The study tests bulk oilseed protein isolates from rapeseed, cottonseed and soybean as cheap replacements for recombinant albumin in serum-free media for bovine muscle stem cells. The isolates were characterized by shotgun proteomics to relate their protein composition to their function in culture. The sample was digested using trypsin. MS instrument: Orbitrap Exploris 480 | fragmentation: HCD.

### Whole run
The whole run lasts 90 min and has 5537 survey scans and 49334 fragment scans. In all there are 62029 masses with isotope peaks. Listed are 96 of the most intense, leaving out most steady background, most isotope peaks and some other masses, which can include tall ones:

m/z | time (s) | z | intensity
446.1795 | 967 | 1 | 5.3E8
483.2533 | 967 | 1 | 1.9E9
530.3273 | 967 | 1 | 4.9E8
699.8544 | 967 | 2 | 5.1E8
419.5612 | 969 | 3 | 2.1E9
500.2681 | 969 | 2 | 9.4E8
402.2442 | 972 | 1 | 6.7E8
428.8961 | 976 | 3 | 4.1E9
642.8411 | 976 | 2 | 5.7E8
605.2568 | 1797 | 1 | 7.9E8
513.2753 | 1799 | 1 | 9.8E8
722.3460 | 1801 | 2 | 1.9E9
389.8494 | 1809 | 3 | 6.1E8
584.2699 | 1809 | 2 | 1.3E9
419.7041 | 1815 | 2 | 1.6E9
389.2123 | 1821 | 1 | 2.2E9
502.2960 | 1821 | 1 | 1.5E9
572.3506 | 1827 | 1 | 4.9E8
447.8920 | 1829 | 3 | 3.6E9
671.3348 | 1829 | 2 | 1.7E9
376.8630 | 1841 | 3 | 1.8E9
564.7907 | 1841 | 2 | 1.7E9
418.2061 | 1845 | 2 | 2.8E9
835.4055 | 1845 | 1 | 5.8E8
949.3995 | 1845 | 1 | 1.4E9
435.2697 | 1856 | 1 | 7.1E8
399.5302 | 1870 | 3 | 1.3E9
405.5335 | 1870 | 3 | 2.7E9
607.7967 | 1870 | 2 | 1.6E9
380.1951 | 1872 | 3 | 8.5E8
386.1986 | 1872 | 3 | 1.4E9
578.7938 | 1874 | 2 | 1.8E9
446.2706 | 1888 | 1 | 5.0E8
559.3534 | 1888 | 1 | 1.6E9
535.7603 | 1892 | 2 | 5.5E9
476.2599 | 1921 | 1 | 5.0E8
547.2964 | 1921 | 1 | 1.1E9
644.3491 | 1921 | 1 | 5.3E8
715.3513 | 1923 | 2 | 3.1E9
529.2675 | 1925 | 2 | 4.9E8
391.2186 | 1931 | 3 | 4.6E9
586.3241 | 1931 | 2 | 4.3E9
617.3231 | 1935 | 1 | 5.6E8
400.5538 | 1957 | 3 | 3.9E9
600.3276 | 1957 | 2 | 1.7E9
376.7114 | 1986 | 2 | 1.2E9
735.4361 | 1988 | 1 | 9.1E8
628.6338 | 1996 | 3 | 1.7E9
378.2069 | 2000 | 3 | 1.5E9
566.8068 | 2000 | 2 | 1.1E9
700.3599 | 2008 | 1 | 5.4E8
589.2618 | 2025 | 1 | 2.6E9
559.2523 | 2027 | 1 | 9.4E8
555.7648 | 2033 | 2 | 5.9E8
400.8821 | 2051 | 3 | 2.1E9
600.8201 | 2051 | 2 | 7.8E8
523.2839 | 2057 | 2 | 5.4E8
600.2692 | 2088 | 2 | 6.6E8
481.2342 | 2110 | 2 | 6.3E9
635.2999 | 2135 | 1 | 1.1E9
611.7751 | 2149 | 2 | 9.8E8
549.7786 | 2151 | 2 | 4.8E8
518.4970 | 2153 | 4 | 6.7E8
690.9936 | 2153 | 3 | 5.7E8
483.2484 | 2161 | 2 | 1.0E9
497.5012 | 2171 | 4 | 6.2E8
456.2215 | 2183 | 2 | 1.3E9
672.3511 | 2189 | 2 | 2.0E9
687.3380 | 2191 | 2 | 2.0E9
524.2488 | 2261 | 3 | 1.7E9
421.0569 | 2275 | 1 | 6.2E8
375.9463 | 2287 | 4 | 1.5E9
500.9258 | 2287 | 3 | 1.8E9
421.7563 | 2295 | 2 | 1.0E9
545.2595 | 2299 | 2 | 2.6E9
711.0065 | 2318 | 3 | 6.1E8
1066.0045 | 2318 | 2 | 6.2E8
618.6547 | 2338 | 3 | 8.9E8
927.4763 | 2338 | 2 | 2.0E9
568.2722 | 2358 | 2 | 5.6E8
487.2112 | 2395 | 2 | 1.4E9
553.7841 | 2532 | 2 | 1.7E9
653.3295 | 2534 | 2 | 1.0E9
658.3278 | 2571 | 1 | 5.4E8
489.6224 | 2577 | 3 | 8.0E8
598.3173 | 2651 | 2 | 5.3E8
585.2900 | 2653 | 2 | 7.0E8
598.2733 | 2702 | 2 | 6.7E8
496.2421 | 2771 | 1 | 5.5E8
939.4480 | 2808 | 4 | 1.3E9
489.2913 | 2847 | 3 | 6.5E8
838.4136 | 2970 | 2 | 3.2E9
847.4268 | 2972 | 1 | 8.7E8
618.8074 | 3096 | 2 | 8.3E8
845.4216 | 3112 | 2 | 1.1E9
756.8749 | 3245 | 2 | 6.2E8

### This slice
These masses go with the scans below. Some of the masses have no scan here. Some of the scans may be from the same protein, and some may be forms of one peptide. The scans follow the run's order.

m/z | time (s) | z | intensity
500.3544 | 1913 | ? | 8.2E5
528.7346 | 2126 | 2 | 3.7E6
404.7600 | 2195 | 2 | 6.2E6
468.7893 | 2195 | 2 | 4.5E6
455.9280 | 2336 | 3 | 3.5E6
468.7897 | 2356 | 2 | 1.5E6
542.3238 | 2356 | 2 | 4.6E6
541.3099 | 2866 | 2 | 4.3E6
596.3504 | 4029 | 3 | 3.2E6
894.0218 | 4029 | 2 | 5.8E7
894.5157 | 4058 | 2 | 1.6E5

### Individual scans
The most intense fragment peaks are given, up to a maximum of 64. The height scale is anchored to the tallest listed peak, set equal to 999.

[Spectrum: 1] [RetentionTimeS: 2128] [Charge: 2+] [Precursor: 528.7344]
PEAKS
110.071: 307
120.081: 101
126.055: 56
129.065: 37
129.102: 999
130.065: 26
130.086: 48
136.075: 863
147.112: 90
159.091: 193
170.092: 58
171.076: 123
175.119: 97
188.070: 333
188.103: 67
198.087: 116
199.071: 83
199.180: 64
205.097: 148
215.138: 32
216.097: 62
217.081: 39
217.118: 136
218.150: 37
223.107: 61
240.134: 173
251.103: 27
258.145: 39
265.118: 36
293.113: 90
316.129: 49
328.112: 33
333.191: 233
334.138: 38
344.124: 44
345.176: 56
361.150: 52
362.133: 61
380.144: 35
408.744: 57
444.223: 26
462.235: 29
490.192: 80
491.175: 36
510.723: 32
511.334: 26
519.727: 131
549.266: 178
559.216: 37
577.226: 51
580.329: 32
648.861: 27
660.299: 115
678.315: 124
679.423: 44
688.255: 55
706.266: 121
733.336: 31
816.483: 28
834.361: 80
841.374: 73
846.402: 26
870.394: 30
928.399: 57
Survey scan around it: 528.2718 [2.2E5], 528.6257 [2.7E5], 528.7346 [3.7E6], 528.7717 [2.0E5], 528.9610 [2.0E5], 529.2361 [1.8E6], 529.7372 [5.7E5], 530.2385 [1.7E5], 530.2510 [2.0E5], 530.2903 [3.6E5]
ID: QSYESEKW
Posterior probability: 0.99
From: 11S globulin (BnaA08g13680D, A0A078FMU9)
Labelled peaks: immonium Y = 136.075, y2 = 333.191, immonium W = 159.091, y4 = 549.266, internal-EK-H2O = 240.134, y1 = 205.097, parent-H2O++ = 519.727, y5 = 678.315, b6-H2O = 706.266, b2-H2O = 198.087, y5-H2O = 660.299, internal-YE = 293.113, b2-NH3 = 199.071, b4-H2O = 490.192, b7-H2O = 834.361, y6 = 841.374, a2 = 188.103, b2 = 216.097, b3-NH3 = 362.133, internal-SY-CO = 223.107, y7 = 928.399, internal-SEK = 345.176, b3-H2O = 361.150, b5-H2O = 577.226, internal-EK = 258.145, internal-ES = 217.081, b4-NH3 = 491.175, internal-YE-CO = 265.118, internal-SYE = 380.144, y3 = 462.235, internal-SY = 251.103, y3-H2O = 444.223

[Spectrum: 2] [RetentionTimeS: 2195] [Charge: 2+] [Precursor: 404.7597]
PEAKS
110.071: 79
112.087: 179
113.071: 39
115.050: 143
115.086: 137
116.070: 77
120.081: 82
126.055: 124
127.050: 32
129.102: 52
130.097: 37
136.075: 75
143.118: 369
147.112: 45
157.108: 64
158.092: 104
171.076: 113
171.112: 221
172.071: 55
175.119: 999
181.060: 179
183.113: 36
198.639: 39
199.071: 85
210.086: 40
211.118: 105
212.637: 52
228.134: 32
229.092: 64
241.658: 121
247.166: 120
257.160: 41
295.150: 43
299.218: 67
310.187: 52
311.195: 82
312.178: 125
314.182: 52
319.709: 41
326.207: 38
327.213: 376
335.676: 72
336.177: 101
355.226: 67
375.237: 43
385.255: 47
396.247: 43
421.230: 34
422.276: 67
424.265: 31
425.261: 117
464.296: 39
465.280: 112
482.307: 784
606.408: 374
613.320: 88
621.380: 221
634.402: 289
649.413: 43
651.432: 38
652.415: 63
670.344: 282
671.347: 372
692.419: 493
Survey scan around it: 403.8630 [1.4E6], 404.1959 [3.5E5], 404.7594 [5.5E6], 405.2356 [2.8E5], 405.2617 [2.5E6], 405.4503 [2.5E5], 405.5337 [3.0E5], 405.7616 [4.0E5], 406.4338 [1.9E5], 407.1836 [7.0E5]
ID: VARPPLR
Posterior probability: 0.50
Other possibilities: VARPPIR (0.50)
From: 11S globulin (BnaA08g13680D, A0A078FMU9)
Labelled peaks (top candidate): y1 = 175.119, y4 = 482.307, y6-NH3 = 692.419, b3 = 327.213, a6 = 606.408, a2 = 143.118, b6 = 634.402, b2 = 171.112, y5-NH3 = 621.380, immonium R-NH3 = 112.087, y4++ = 241.658, y4-NH3 = 465.280, y1-NH3 = 158.092, y5-NH3++ = 311.195, y6++ = 355.226, a3 = 299.218, y1-H2O = 157.108, b3-NH3 = 310.187, b4++ = 212.637, y3 = 385.255, parent-NH3++ = 396.247, y5++ = 319.709, y4-H2O = 464.296, b4 = 424.265

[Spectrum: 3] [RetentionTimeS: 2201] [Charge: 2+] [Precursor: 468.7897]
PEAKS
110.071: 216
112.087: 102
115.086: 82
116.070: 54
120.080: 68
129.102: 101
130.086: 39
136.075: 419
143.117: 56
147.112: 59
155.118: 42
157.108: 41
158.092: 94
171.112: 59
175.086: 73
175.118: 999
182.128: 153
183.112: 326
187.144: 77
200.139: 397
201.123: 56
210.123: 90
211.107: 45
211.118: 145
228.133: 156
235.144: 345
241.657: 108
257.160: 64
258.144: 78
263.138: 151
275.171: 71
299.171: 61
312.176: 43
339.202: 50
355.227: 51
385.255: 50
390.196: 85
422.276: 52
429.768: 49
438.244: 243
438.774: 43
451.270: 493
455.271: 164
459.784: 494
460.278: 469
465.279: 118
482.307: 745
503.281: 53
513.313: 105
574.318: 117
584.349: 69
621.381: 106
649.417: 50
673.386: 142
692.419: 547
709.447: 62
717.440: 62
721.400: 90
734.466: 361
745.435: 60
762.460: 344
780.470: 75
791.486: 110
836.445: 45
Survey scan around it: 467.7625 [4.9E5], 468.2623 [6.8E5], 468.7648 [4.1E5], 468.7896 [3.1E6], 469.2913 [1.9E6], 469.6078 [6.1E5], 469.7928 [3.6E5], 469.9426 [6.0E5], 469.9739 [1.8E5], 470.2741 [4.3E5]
ID: QVARPPIR
Posterior probability: 0.50
Other possibilities: QVARPPLR (0.50)
From: 11S globulin (BnaA08g13680D, A0A078FMU9)
Labelled peaks (top candidate): y1 = 175.118, y4 = 482.307, y6-NH3 = 692.419, parent-H2O++ = 459.784, parent-NH3++ = 460.278, a2 = 200.139, a7 = 734.466, b7 = 762.460, b4-NH3 = 438.244, b4 = 455.271, b2 = 228.133, y4-NH3 = 465.279, y7-NH3 = 791.486, y4++ = 241.657, y5-NH3 = 621.381, immonium R-NH3 = 112.087, y1-NH3 = 158.092, b2-H2O = 210.123, y6 = 709.447, b3 = 299.171, b7-NH3 = 745.435, internal-VA = 171.112, internal-VA-CO = 143.117, y6++ = 355.227, y3 = 385.255, b2-NH3 = 211.107, y1-H2O = 157.108

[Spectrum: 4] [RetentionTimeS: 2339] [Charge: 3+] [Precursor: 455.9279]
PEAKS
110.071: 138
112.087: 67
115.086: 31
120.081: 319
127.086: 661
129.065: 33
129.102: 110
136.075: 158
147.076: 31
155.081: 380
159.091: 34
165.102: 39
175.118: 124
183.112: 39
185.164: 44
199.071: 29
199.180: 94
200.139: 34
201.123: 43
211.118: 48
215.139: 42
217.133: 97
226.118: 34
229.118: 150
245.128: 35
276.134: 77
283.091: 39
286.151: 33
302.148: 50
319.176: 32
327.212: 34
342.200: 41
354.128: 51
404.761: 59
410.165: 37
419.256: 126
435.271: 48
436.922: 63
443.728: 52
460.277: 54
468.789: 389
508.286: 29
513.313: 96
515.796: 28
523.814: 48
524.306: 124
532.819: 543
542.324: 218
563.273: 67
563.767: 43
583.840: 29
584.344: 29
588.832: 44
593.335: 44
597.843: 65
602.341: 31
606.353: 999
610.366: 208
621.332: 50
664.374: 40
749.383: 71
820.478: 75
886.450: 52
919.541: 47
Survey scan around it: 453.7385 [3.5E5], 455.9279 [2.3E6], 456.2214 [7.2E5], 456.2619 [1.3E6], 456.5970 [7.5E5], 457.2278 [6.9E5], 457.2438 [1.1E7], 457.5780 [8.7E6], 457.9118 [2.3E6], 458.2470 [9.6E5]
ID: GPFQVARPPIRQ
Posterior probability: 0.50
Other possibilities: GPFQVARPPLRQ (0.50)
From: 11S globulin (BnaA08g13680D, A0A078FMU9)
Labelled peaks (top candidate): y10++ = 606.353, a2 = 127.086, y9++ = 532.819, y8++ = 468.789, b2 = 155.081, immonium F = 120.081, y5 = 610.366, y7++ = 419.256, y9-NH3++ = 524.306, internal-PF-CO = 217.133, y4 = 513.313, internal-FQ = 276.134, y7-NH3 = 820.478, immonium R-NH3 = 112.087, y10-NH3++ = 597.843, y11+++ = 436.922, y8-NH3++ = 460.277, b3 = 302.148, y8-NH3 = 919.541, y5-NH3 = 593.335, internal-PF = 245.128, internal-VAR = 327.212, y2-NH3 = 286.151, y1-H2O = 129.065, y1 = 147.076

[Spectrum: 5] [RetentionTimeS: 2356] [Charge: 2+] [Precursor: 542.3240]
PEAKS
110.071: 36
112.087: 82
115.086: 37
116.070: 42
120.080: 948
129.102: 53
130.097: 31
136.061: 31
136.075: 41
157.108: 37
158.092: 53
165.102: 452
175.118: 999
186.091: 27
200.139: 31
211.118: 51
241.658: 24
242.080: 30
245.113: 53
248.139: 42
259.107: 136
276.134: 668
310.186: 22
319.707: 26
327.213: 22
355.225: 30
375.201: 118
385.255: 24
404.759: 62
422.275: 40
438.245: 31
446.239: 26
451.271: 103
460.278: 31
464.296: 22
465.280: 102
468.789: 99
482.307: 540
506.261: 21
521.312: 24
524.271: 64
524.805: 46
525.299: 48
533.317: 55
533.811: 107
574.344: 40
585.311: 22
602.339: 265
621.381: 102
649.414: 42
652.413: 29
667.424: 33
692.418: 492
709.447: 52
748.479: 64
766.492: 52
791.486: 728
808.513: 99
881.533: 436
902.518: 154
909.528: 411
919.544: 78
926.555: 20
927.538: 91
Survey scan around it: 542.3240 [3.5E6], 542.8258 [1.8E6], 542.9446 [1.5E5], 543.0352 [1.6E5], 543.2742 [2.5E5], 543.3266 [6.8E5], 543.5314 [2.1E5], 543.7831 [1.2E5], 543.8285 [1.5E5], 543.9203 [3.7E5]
ID: FQVARPPIR
Posterior probability: 0.50
Other possibilities: FQVARPPLR (0.50)
From: 11S globulin (BnaA08g13680D, A0A078FMU9)
Labelled peaks (top candidate): y1 = 175.118, immonium F = 120.080, y7-NH3 = 791.486, b2 = 276.134, y4 = 482.307, y6-NH3 = 692.418, a8 = 881.533, b8 = 909.528, b5 = 602.339, b2-NH3 = 259.107, b3 = 375.201, parent-NH3++ = 533.811, y4-NH3 = 465.280, y5-NH3 = 621.381, y8++ = 468.789, y7 = 808.513, immonium R-NH3 = 112.087, y8-NH3 = 919.544, y7++ = 404.759, parent-H2O++ = 533.317, y1-NH3 = 158.092, y6 = 709.447, a2 = 248.139, a5 = 574.344, y1-H2O = 157.108, y8-NH3++ = 460.278, y6++ = 355.225, b4 = 446.239, y5++ = 319.707, y4++ = 241.658, y3 = 385.255, internal-VAR = 327.213, y4-H2O = 464.296, b5-NH3 = 585.311

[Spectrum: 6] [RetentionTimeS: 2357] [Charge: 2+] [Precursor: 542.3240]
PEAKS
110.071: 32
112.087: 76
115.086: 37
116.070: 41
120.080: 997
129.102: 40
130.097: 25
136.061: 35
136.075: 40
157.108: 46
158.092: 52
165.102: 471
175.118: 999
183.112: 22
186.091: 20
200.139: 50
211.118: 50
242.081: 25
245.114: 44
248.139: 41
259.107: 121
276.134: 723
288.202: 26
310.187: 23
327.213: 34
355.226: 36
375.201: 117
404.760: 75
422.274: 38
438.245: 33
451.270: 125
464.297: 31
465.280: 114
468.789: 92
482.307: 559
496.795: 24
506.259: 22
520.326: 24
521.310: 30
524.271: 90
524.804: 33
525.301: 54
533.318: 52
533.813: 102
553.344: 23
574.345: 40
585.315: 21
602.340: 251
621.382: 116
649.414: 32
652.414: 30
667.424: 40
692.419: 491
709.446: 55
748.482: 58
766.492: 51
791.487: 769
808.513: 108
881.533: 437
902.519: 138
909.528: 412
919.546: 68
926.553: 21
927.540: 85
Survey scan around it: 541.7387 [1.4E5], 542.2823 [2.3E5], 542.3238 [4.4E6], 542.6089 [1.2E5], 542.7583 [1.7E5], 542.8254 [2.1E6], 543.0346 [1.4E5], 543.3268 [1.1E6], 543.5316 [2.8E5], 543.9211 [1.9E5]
ID: FQVARPPIR
Posterior probability: 0.50
Other possibilities: FQVARPPLR (0.50)
From: 11S globulin (BnaA08g13680D, A0A078FMU9)
Labelled peaks (top candidate): y1 = 175.118, immonium F = 120.080, y7-NH3 = 791.487, b2 = 276.134, y4 = 482.307, y6-NH3 = 692.419, a8 = 881.533, b8 = 909.528, b5 = 602.340, b2-NH3 = 259.107, b3 = 375.201, y5-NH3 = 621.382, y4-NH3 = 465.280, y7 = 808.513, parent-NH3++ = 533.813, y8++ = 468.789, immonium R-NH3 = 112.087, y7++ = 404.760, y8-NH3 = 919.546, y6 = 709.446, y1-NH3 = 158.092, parent-H2O++ = 533.318, y1-H2O = 157.108, a2 = 248.139, a5 = 574.345, y6++ = 355.226, internal-VAR = 327.213, y4-H2O = 464.297, y2 = 288.202, b5-NH3 = 585.315

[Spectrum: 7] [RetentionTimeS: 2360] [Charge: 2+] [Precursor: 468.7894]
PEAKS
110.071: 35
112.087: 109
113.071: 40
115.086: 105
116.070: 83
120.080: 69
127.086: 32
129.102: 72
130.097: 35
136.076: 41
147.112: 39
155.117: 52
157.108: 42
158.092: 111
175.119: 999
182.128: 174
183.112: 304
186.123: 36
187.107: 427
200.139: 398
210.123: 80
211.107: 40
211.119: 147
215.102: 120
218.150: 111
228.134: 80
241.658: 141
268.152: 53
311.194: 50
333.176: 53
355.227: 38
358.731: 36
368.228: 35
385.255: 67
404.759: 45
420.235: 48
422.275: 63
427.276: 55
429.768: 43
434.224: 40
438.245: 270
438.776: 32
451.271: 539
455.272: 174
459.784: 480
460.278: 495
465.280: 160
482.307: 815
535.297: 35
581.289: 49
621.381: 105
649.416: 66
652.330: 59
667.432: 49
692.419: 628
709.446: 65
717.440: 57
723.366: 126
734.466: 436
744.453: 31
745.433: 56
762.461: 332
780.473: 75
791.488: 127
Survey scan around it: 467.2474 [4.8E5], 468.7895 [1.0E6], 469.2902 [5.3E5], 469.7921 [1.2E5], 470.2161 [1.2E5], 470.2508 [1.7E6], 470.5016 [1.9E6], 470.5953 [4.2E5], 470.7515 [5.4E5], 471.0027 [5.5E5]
ID: QVARPPIR
Posterior probability: 0.50
Other possibilities: QVARPPLR (0.50)
From: 11S globulin (BnaA08g13680D, A0A078FMU9)
Labelled peaks (top candidate): y1 = 175.119, y4 = 482.307, y6-NH3 = 692.419, parent-NH3++ = 460.278, parent-H2O++ = 459.784, a7 = 734.466, a2 = 200.139, b7 = 762.461, b4-NH3 = 438.245, b4 = 455.272, y4-NH3 = 465.280, y4++ = 241.658, y7-NH3 = 791.488, y1-NH3 = 158.092, immonium R-NH3 = 112.087, y5-NH3 = 621.381, b2-H2O = 210.123, b2 = 228.134, y3 = 385.255, y6 = 709.446, b7-NH3 = 745.433, a4 = 427.276, b5-NH3++ = 268.152, y5-NH3++ = 311.194, y7++ = 404.759, y1-H2O = 157.108, b2-NH3 = 211.107, y6++ = 355.227, b5-NH3 = 535.297, y3-NH3 = 368.228, b7-H2O = 744.453

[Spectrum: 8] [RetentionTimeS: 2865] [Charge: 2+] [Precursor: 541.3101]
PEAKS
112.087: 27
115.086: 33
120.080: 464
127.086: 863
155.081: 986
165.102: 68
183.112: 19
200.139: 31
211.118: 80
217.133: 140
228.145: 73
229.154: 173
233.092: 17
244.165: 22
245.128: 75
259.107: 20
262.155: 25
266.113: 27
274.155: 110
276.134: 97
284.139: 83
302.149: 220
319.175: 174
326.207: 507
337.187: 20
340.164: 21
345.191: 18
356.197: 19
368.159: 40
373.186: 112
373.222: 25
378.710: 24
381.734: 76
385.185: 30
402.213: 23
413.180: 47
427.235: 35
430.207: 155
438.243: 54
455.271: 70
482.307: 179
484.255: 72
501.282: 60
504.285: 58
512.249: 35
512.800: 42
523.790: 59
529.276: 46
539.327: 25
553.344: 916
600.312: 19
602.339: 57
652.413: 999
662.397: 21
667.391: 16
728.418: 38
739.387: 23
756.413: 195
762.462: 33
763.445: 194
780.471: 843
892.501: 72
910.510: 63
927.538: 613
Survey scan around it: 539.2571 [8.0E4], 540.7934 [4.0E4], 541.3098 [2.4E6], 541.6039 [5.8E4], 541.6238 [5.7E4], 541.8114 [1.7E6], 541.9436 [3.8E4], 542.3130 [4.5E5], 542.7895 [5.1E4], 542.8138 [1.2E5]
ID: GPFQVARPPI
Posterior probability: 0.50
Other possibilities: GPFQVARPPL (0.50)
From: 11S globulin (BnaA08g13680D, A0A078FMU9)
Labelled peaks (top candidate): y6 = 652.413, b2 = 155.081, y5 = 553.344, a2 = 127.086, y7 = 780.471, y8 = 927.538, y3 = 326.207, immonium F = 120.080, b3 = 302.149, b7 = 756.413, y7-NH3 = 763.445, y4 = 482.307, y2 = 229.154, b4 = 430.207, internal-PF-CO = 217.133, internal-PFQ = 373.186, a3 = 274.155, internal-FQ = 276.134, b3-H2O = 284.139, internal-PF = 245.128, internal-AR = 228.145, internal-QVAR = 455.271, y8-NH3 = 910.510, a5 = 501.282, y9-NH3++ = 504.285, b4-NH3 = 413.180, b5 = 529.276, y9++ = 512.800, a7 = 728.418, b8++ = 427.235, b5-NH3 = 512.249, immonium R-NH3 = 112.087, b7++ = 378.710, b7-NH3 = 739.387, a4 = 402.213, b6 = 600.312

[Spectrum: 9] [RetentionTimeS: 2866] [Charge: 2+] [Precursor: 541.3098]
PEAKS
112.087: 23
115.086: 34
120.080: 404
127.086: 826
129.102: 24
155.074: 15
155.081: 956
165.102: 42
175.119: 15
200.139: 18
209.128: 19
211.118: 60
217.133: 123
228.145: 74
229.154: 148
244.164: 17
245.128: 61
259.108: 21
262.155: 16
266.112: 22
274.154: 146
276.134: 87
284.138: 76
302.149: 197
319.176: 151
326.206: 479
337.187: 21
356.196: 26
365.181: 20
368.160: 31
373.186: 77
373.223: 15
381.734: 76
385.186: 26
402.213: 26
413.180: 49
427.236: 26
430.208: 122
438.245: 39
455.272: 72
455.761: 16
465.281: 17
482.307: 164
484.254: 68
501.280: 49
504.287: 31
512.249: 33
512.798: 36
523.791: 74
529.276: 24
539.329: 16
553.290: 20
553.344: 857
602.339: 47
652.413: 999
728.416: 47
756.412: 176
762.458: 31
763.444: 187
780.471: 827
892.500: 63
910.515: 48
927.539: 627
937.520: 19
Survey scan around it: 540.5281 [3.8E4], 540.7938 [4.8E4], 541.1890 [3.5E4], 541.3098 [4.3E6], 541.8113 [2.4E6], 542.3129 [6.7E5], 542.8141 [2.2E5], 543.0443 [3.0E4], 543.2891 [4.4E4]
ID: GPFQVARPPI
Posterior probability: 0.50
Other possibilities: GPFQVARPPL (0.50)
From: 11S globulin (BnaA08g13680D, A0A078FMU9)
Labelled peaks (top candidate): y6 = 652.413, b2 = 155.081, y5 = 553.344, y7 = 780.471, a2 = 127.086, y8 = 927.539, y3 = 326.206, immonium F = 120.080, b3 = 302.149, y7-NH3 = 763.444, b7 = 756.412, y4 = 482.307, y2 = 229.154, a3 = 274.154, internal-PF-CO = 217.133, b4 = 430.208, internal-FQ = 276.134, internal-PFQ = 373.186, b3-H2O = 284.138, internal-AR = 228.145, internal-QVAR = 455.272, internal-PF = 245.128, b4-NH3 = 413.180, a5 = 501.280, y8-NH3 = 910.515, a7 = 728.416, y9++ = 512.798, b5-NH3 = 512.249, y9-NH3++ = 504.287, a4 = 402.213, b8++ = 427.236, b5 = 529.276, immonium R-NH3 = 112.087, y4-NH3 = 465.281, y8-NH3++ = 455.761

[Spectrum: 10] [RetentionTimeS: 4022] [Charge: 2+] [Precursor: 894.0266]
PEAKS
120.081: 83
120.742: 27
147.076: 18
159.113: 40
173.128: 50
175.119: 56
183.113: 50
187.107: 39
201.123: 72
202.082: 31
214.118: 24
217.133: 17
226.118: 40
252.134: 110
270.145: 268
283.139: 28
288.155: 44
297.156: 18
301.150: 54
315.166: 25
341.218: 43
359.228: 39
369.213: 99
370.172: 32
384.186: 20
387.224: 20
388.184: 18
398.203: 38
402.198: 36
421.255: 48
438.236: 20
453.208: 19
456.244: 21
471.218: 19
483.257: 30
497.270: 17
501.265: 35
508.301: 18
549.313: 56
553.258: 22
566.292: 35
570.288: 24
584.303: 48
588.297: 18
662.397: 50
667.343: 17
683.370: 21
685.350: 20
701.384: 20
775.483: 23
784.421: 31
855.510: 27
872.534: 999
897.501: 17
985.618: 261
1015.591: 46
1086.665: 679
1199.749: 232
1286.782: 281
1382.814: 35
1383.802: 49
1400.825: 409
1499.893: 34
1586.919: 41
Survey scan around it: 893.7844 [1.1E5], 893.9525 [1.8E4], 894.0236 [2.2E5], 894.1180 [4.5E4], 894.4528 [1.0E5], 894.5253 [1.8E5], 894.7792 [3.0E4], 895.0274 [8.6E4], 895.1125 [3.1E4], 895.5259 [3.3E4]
ID: VTSVNSLTLPILQFVR
Posterior probability: 0.99
From: 11S globulin (BnaA08g13680D, A0A078FMU9)
Labelled peaks: y7 = 872.534, y9 = 1086.665, y12 = 1400.825, y11 = 1286.782, b3-H2O = 270.145, y8 = 985.618, y10 = 1199.749, b4-H2O = 369.213, immonium F = 120.081, b2 = 201.123, y4 = 549.313, y1 = 175.119, internal-SVN = 301.150, a2 = 173.128, y5 = 662.397, b2-H2O = 183.113, y12-NH3 = 1383.802, y3 = 421.255, b3 = 288.155, y14 = 1586.919, internal-SV-CO = 159.113, internal-SV = 187.107, a4 = 359.228, internal-TSVN = 402.198, b5 = 501.265, y12-H2O = 1382.814, y13 = 1499.893, b8-H2O = 784.421, internal-NS = 202.082, b5-H2O = 483.257, internal-SVN-H2O = 283.139, y7-NH3 = 855.510, internal-NSL = 315.166, b6-H2O = 570.288, internal-VN = 214.118, y6 = 775.483, b7-H2O = 683.370, b4 = 387.224, b7 = 701.384, b6 = 588.297, internal-NSL-H2O = 297.156, internal-SVNS = 388.184, b9-H2O = 897.501

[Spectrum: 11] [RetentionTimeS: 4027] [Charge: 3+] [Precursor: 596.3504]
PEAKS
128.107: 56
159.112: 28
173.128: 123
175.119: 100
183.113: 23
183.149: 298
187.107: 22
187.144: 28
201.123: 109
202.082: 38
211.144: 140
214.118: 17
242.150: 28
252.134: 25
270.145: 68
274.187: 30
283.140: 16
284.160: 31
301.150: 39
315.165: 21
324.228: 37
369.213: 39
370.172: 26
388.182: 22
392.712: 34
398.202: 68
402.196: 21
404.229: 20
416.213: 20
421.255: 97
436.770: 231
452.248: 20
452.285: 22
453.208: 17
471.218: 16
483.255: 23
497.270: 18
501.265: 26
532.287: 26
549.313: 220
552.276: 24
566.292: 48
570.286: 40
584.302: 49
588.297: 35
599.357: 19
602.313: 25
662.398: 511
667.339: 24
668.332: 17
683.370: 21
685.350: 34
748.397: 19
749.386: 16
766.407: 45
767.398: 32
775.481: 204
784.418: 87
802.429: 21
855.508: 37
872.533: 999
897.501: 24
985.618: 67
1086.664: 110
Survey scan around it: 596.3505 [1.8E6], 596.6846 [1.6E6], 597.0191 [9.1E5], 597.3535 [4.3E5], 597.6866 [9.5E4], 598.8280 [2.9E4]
Same neutral mass as scan 10, in a different charge state and at about the same time. Recurring here: that scan's y1, y3, y4, y5, y6, y7, y8 and y9.
ID: VTSVNSLTLPILQFVR
Posterior probability: 0.99
From: 11S globulin (BnaA08g13680D, A0A078FMU9)
Labelled peaks: y7 = 872.533, y5 = 662.398, internal-LP-CO = 183.149, y7++ = 436.770, y4 = 549.313, y6 = 775.481, internal-LP = 211.144, a2 = 173.128, y9 = 1086.664, b2 = 201.123, y1 = 175.119, y3 = 421.255, b8-H2O = 784.418, b3-H2O = 270.145, y8 = 985.618, b6-H2O = 570.286, internal-SVN = 301.150, b4-H2O = 369.213, internal-NS = 202.082, y7-NH3 = 855.508, internal-LPI = 324.228, b6 = 588.297, y2 = 274.187, internal-SV-CO = 159.112, internal-LQ = 242.150, y4-NH3 = 532.287, b5 = 501.265, b9-H2O = 897.501, b5-H2O = 483.255, b2-H2O = 183.113, internal-PILQ = 452.285, internal-SVNS = 388.182, internal-SV = 187.107, b7-H2O = 683.370, internal-NSL = 315.165, internal-TSVN = 402.196, b8 = 802.429, y3-NH3 = 404.229, internal-NSLT = 416.213, internal-PILQF = 599.357, internal-VN = 214.118, internal-SVN-H2O = 283.140

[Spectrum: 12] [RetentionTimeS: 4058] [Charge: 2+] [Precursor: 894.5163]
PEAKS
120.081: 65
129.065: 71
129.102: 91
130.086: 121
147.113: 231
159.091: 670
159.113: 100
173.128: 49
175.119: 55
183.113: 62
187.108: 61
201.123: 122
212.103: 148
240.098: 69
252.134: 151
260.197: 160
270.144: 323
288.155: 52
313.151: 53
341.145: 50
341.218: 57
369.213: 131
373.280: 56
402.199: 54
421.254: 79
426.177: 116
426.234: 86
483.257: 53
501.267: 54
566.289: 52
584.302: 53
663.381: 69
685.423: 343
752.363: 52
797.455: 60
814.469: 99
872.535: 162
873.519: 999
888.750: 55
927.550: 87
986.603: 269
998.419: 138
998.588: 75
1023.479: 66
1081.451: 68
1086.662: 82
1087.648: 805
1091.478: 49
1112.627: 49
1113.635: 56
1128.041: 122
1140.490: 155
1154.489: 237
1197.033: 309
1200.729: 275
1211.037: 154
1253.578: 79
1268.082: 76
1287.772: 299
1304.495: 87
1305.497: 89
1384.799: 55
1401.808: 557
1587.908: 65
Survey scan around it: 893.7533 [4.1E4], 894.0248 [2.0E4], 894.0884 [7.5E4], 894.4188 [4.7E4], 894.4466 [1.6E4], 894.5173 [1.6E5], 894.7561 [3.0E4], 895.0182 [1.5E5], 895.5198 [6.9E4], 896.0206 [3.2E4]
Relative to scan 10, this peptide measures about 0.98 Da heavier. The peaks in common include scan 10's b2, b3, b5, y1 and y3. Moved by the same mass: that scan's y5 to 663.381, y7 to 873.519, y8 to 986.603, y9 to 1087.648, y10 to 1200.729.
ID: VTSVNSLTLPILQ[Deamidated]FVR
Posterior probability: 0.98
From: 11S globulin (BnaA08g13680D, A0A078FMU9)
Labelled peaks: y7 = 873.519, y9 = 1087.648, y12 = 1401.808, b3-H2O = 270.144, y11 = 1287.772, y10 = 1200.729, y8 = 986.603, b4-H2O = 369.213, b2 = 201.123, internal-SV-CO = 159.113, y3 = 421.254, y5 = 663.381, immonium F = 120.081, y14 = 1587.908, b2-H2O = 183.113, internal-SV = 187.108, y1 = 175.119, internal-TSVN = 402.199, b5 = 501.267, b5-H2O = 483.257, b3 = 288.155, a2 = 173.128

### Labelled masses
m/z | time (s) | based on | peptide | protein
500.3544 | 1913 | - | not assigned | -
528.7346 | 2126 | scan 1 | QSYESEKW | 11S globulin (A0A078FMU9)
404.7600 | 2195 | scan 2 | VARPPLR (I or L uncertain) | 11S globulin (A0A078FMU9)
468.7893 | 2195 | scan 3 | QVARPPIR (I or L uncertain) | 11S globulin (A0A078FMU9)
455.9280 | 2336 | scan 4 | GPFQVARPPIRQ (I or L uncertain) | 11S globulin (A0A078FMU9)
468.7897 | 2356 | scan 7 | QVARPPIR (I or L uncertain) | 11S globulin (A0A078FMU9)
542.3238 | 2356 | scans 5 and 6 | FQVARPPIR (I or L uncertain) | 11S globulin (A0A078FMU9)
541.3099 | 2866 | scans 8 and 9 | GPFQVARPPI (I or L uncertain) | 11S globulin (A0A078FMU9)
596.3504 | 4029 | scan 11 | VTSVNSLTLPILQFVR | 11S globulin (A0A078FMU9)
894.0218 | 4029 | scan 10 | VTSVNSLTLPILQFVR | 11S globulin (A0A078FMU9)
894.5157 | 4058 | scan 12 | VTSVNSLTLPILQ[Deamidated]FVR | 11S globulin (A0A078FMU9)

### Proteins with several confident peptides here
- Scans 1, 2, 3, 4, 5, 6, 7, 8, 9, 10, 11 and 12: 7 peptides of 11S globulin (BnaA08g13680D, A0A078FMU9). These scans cover residues 273-291 and 335-350 of its 493 residues.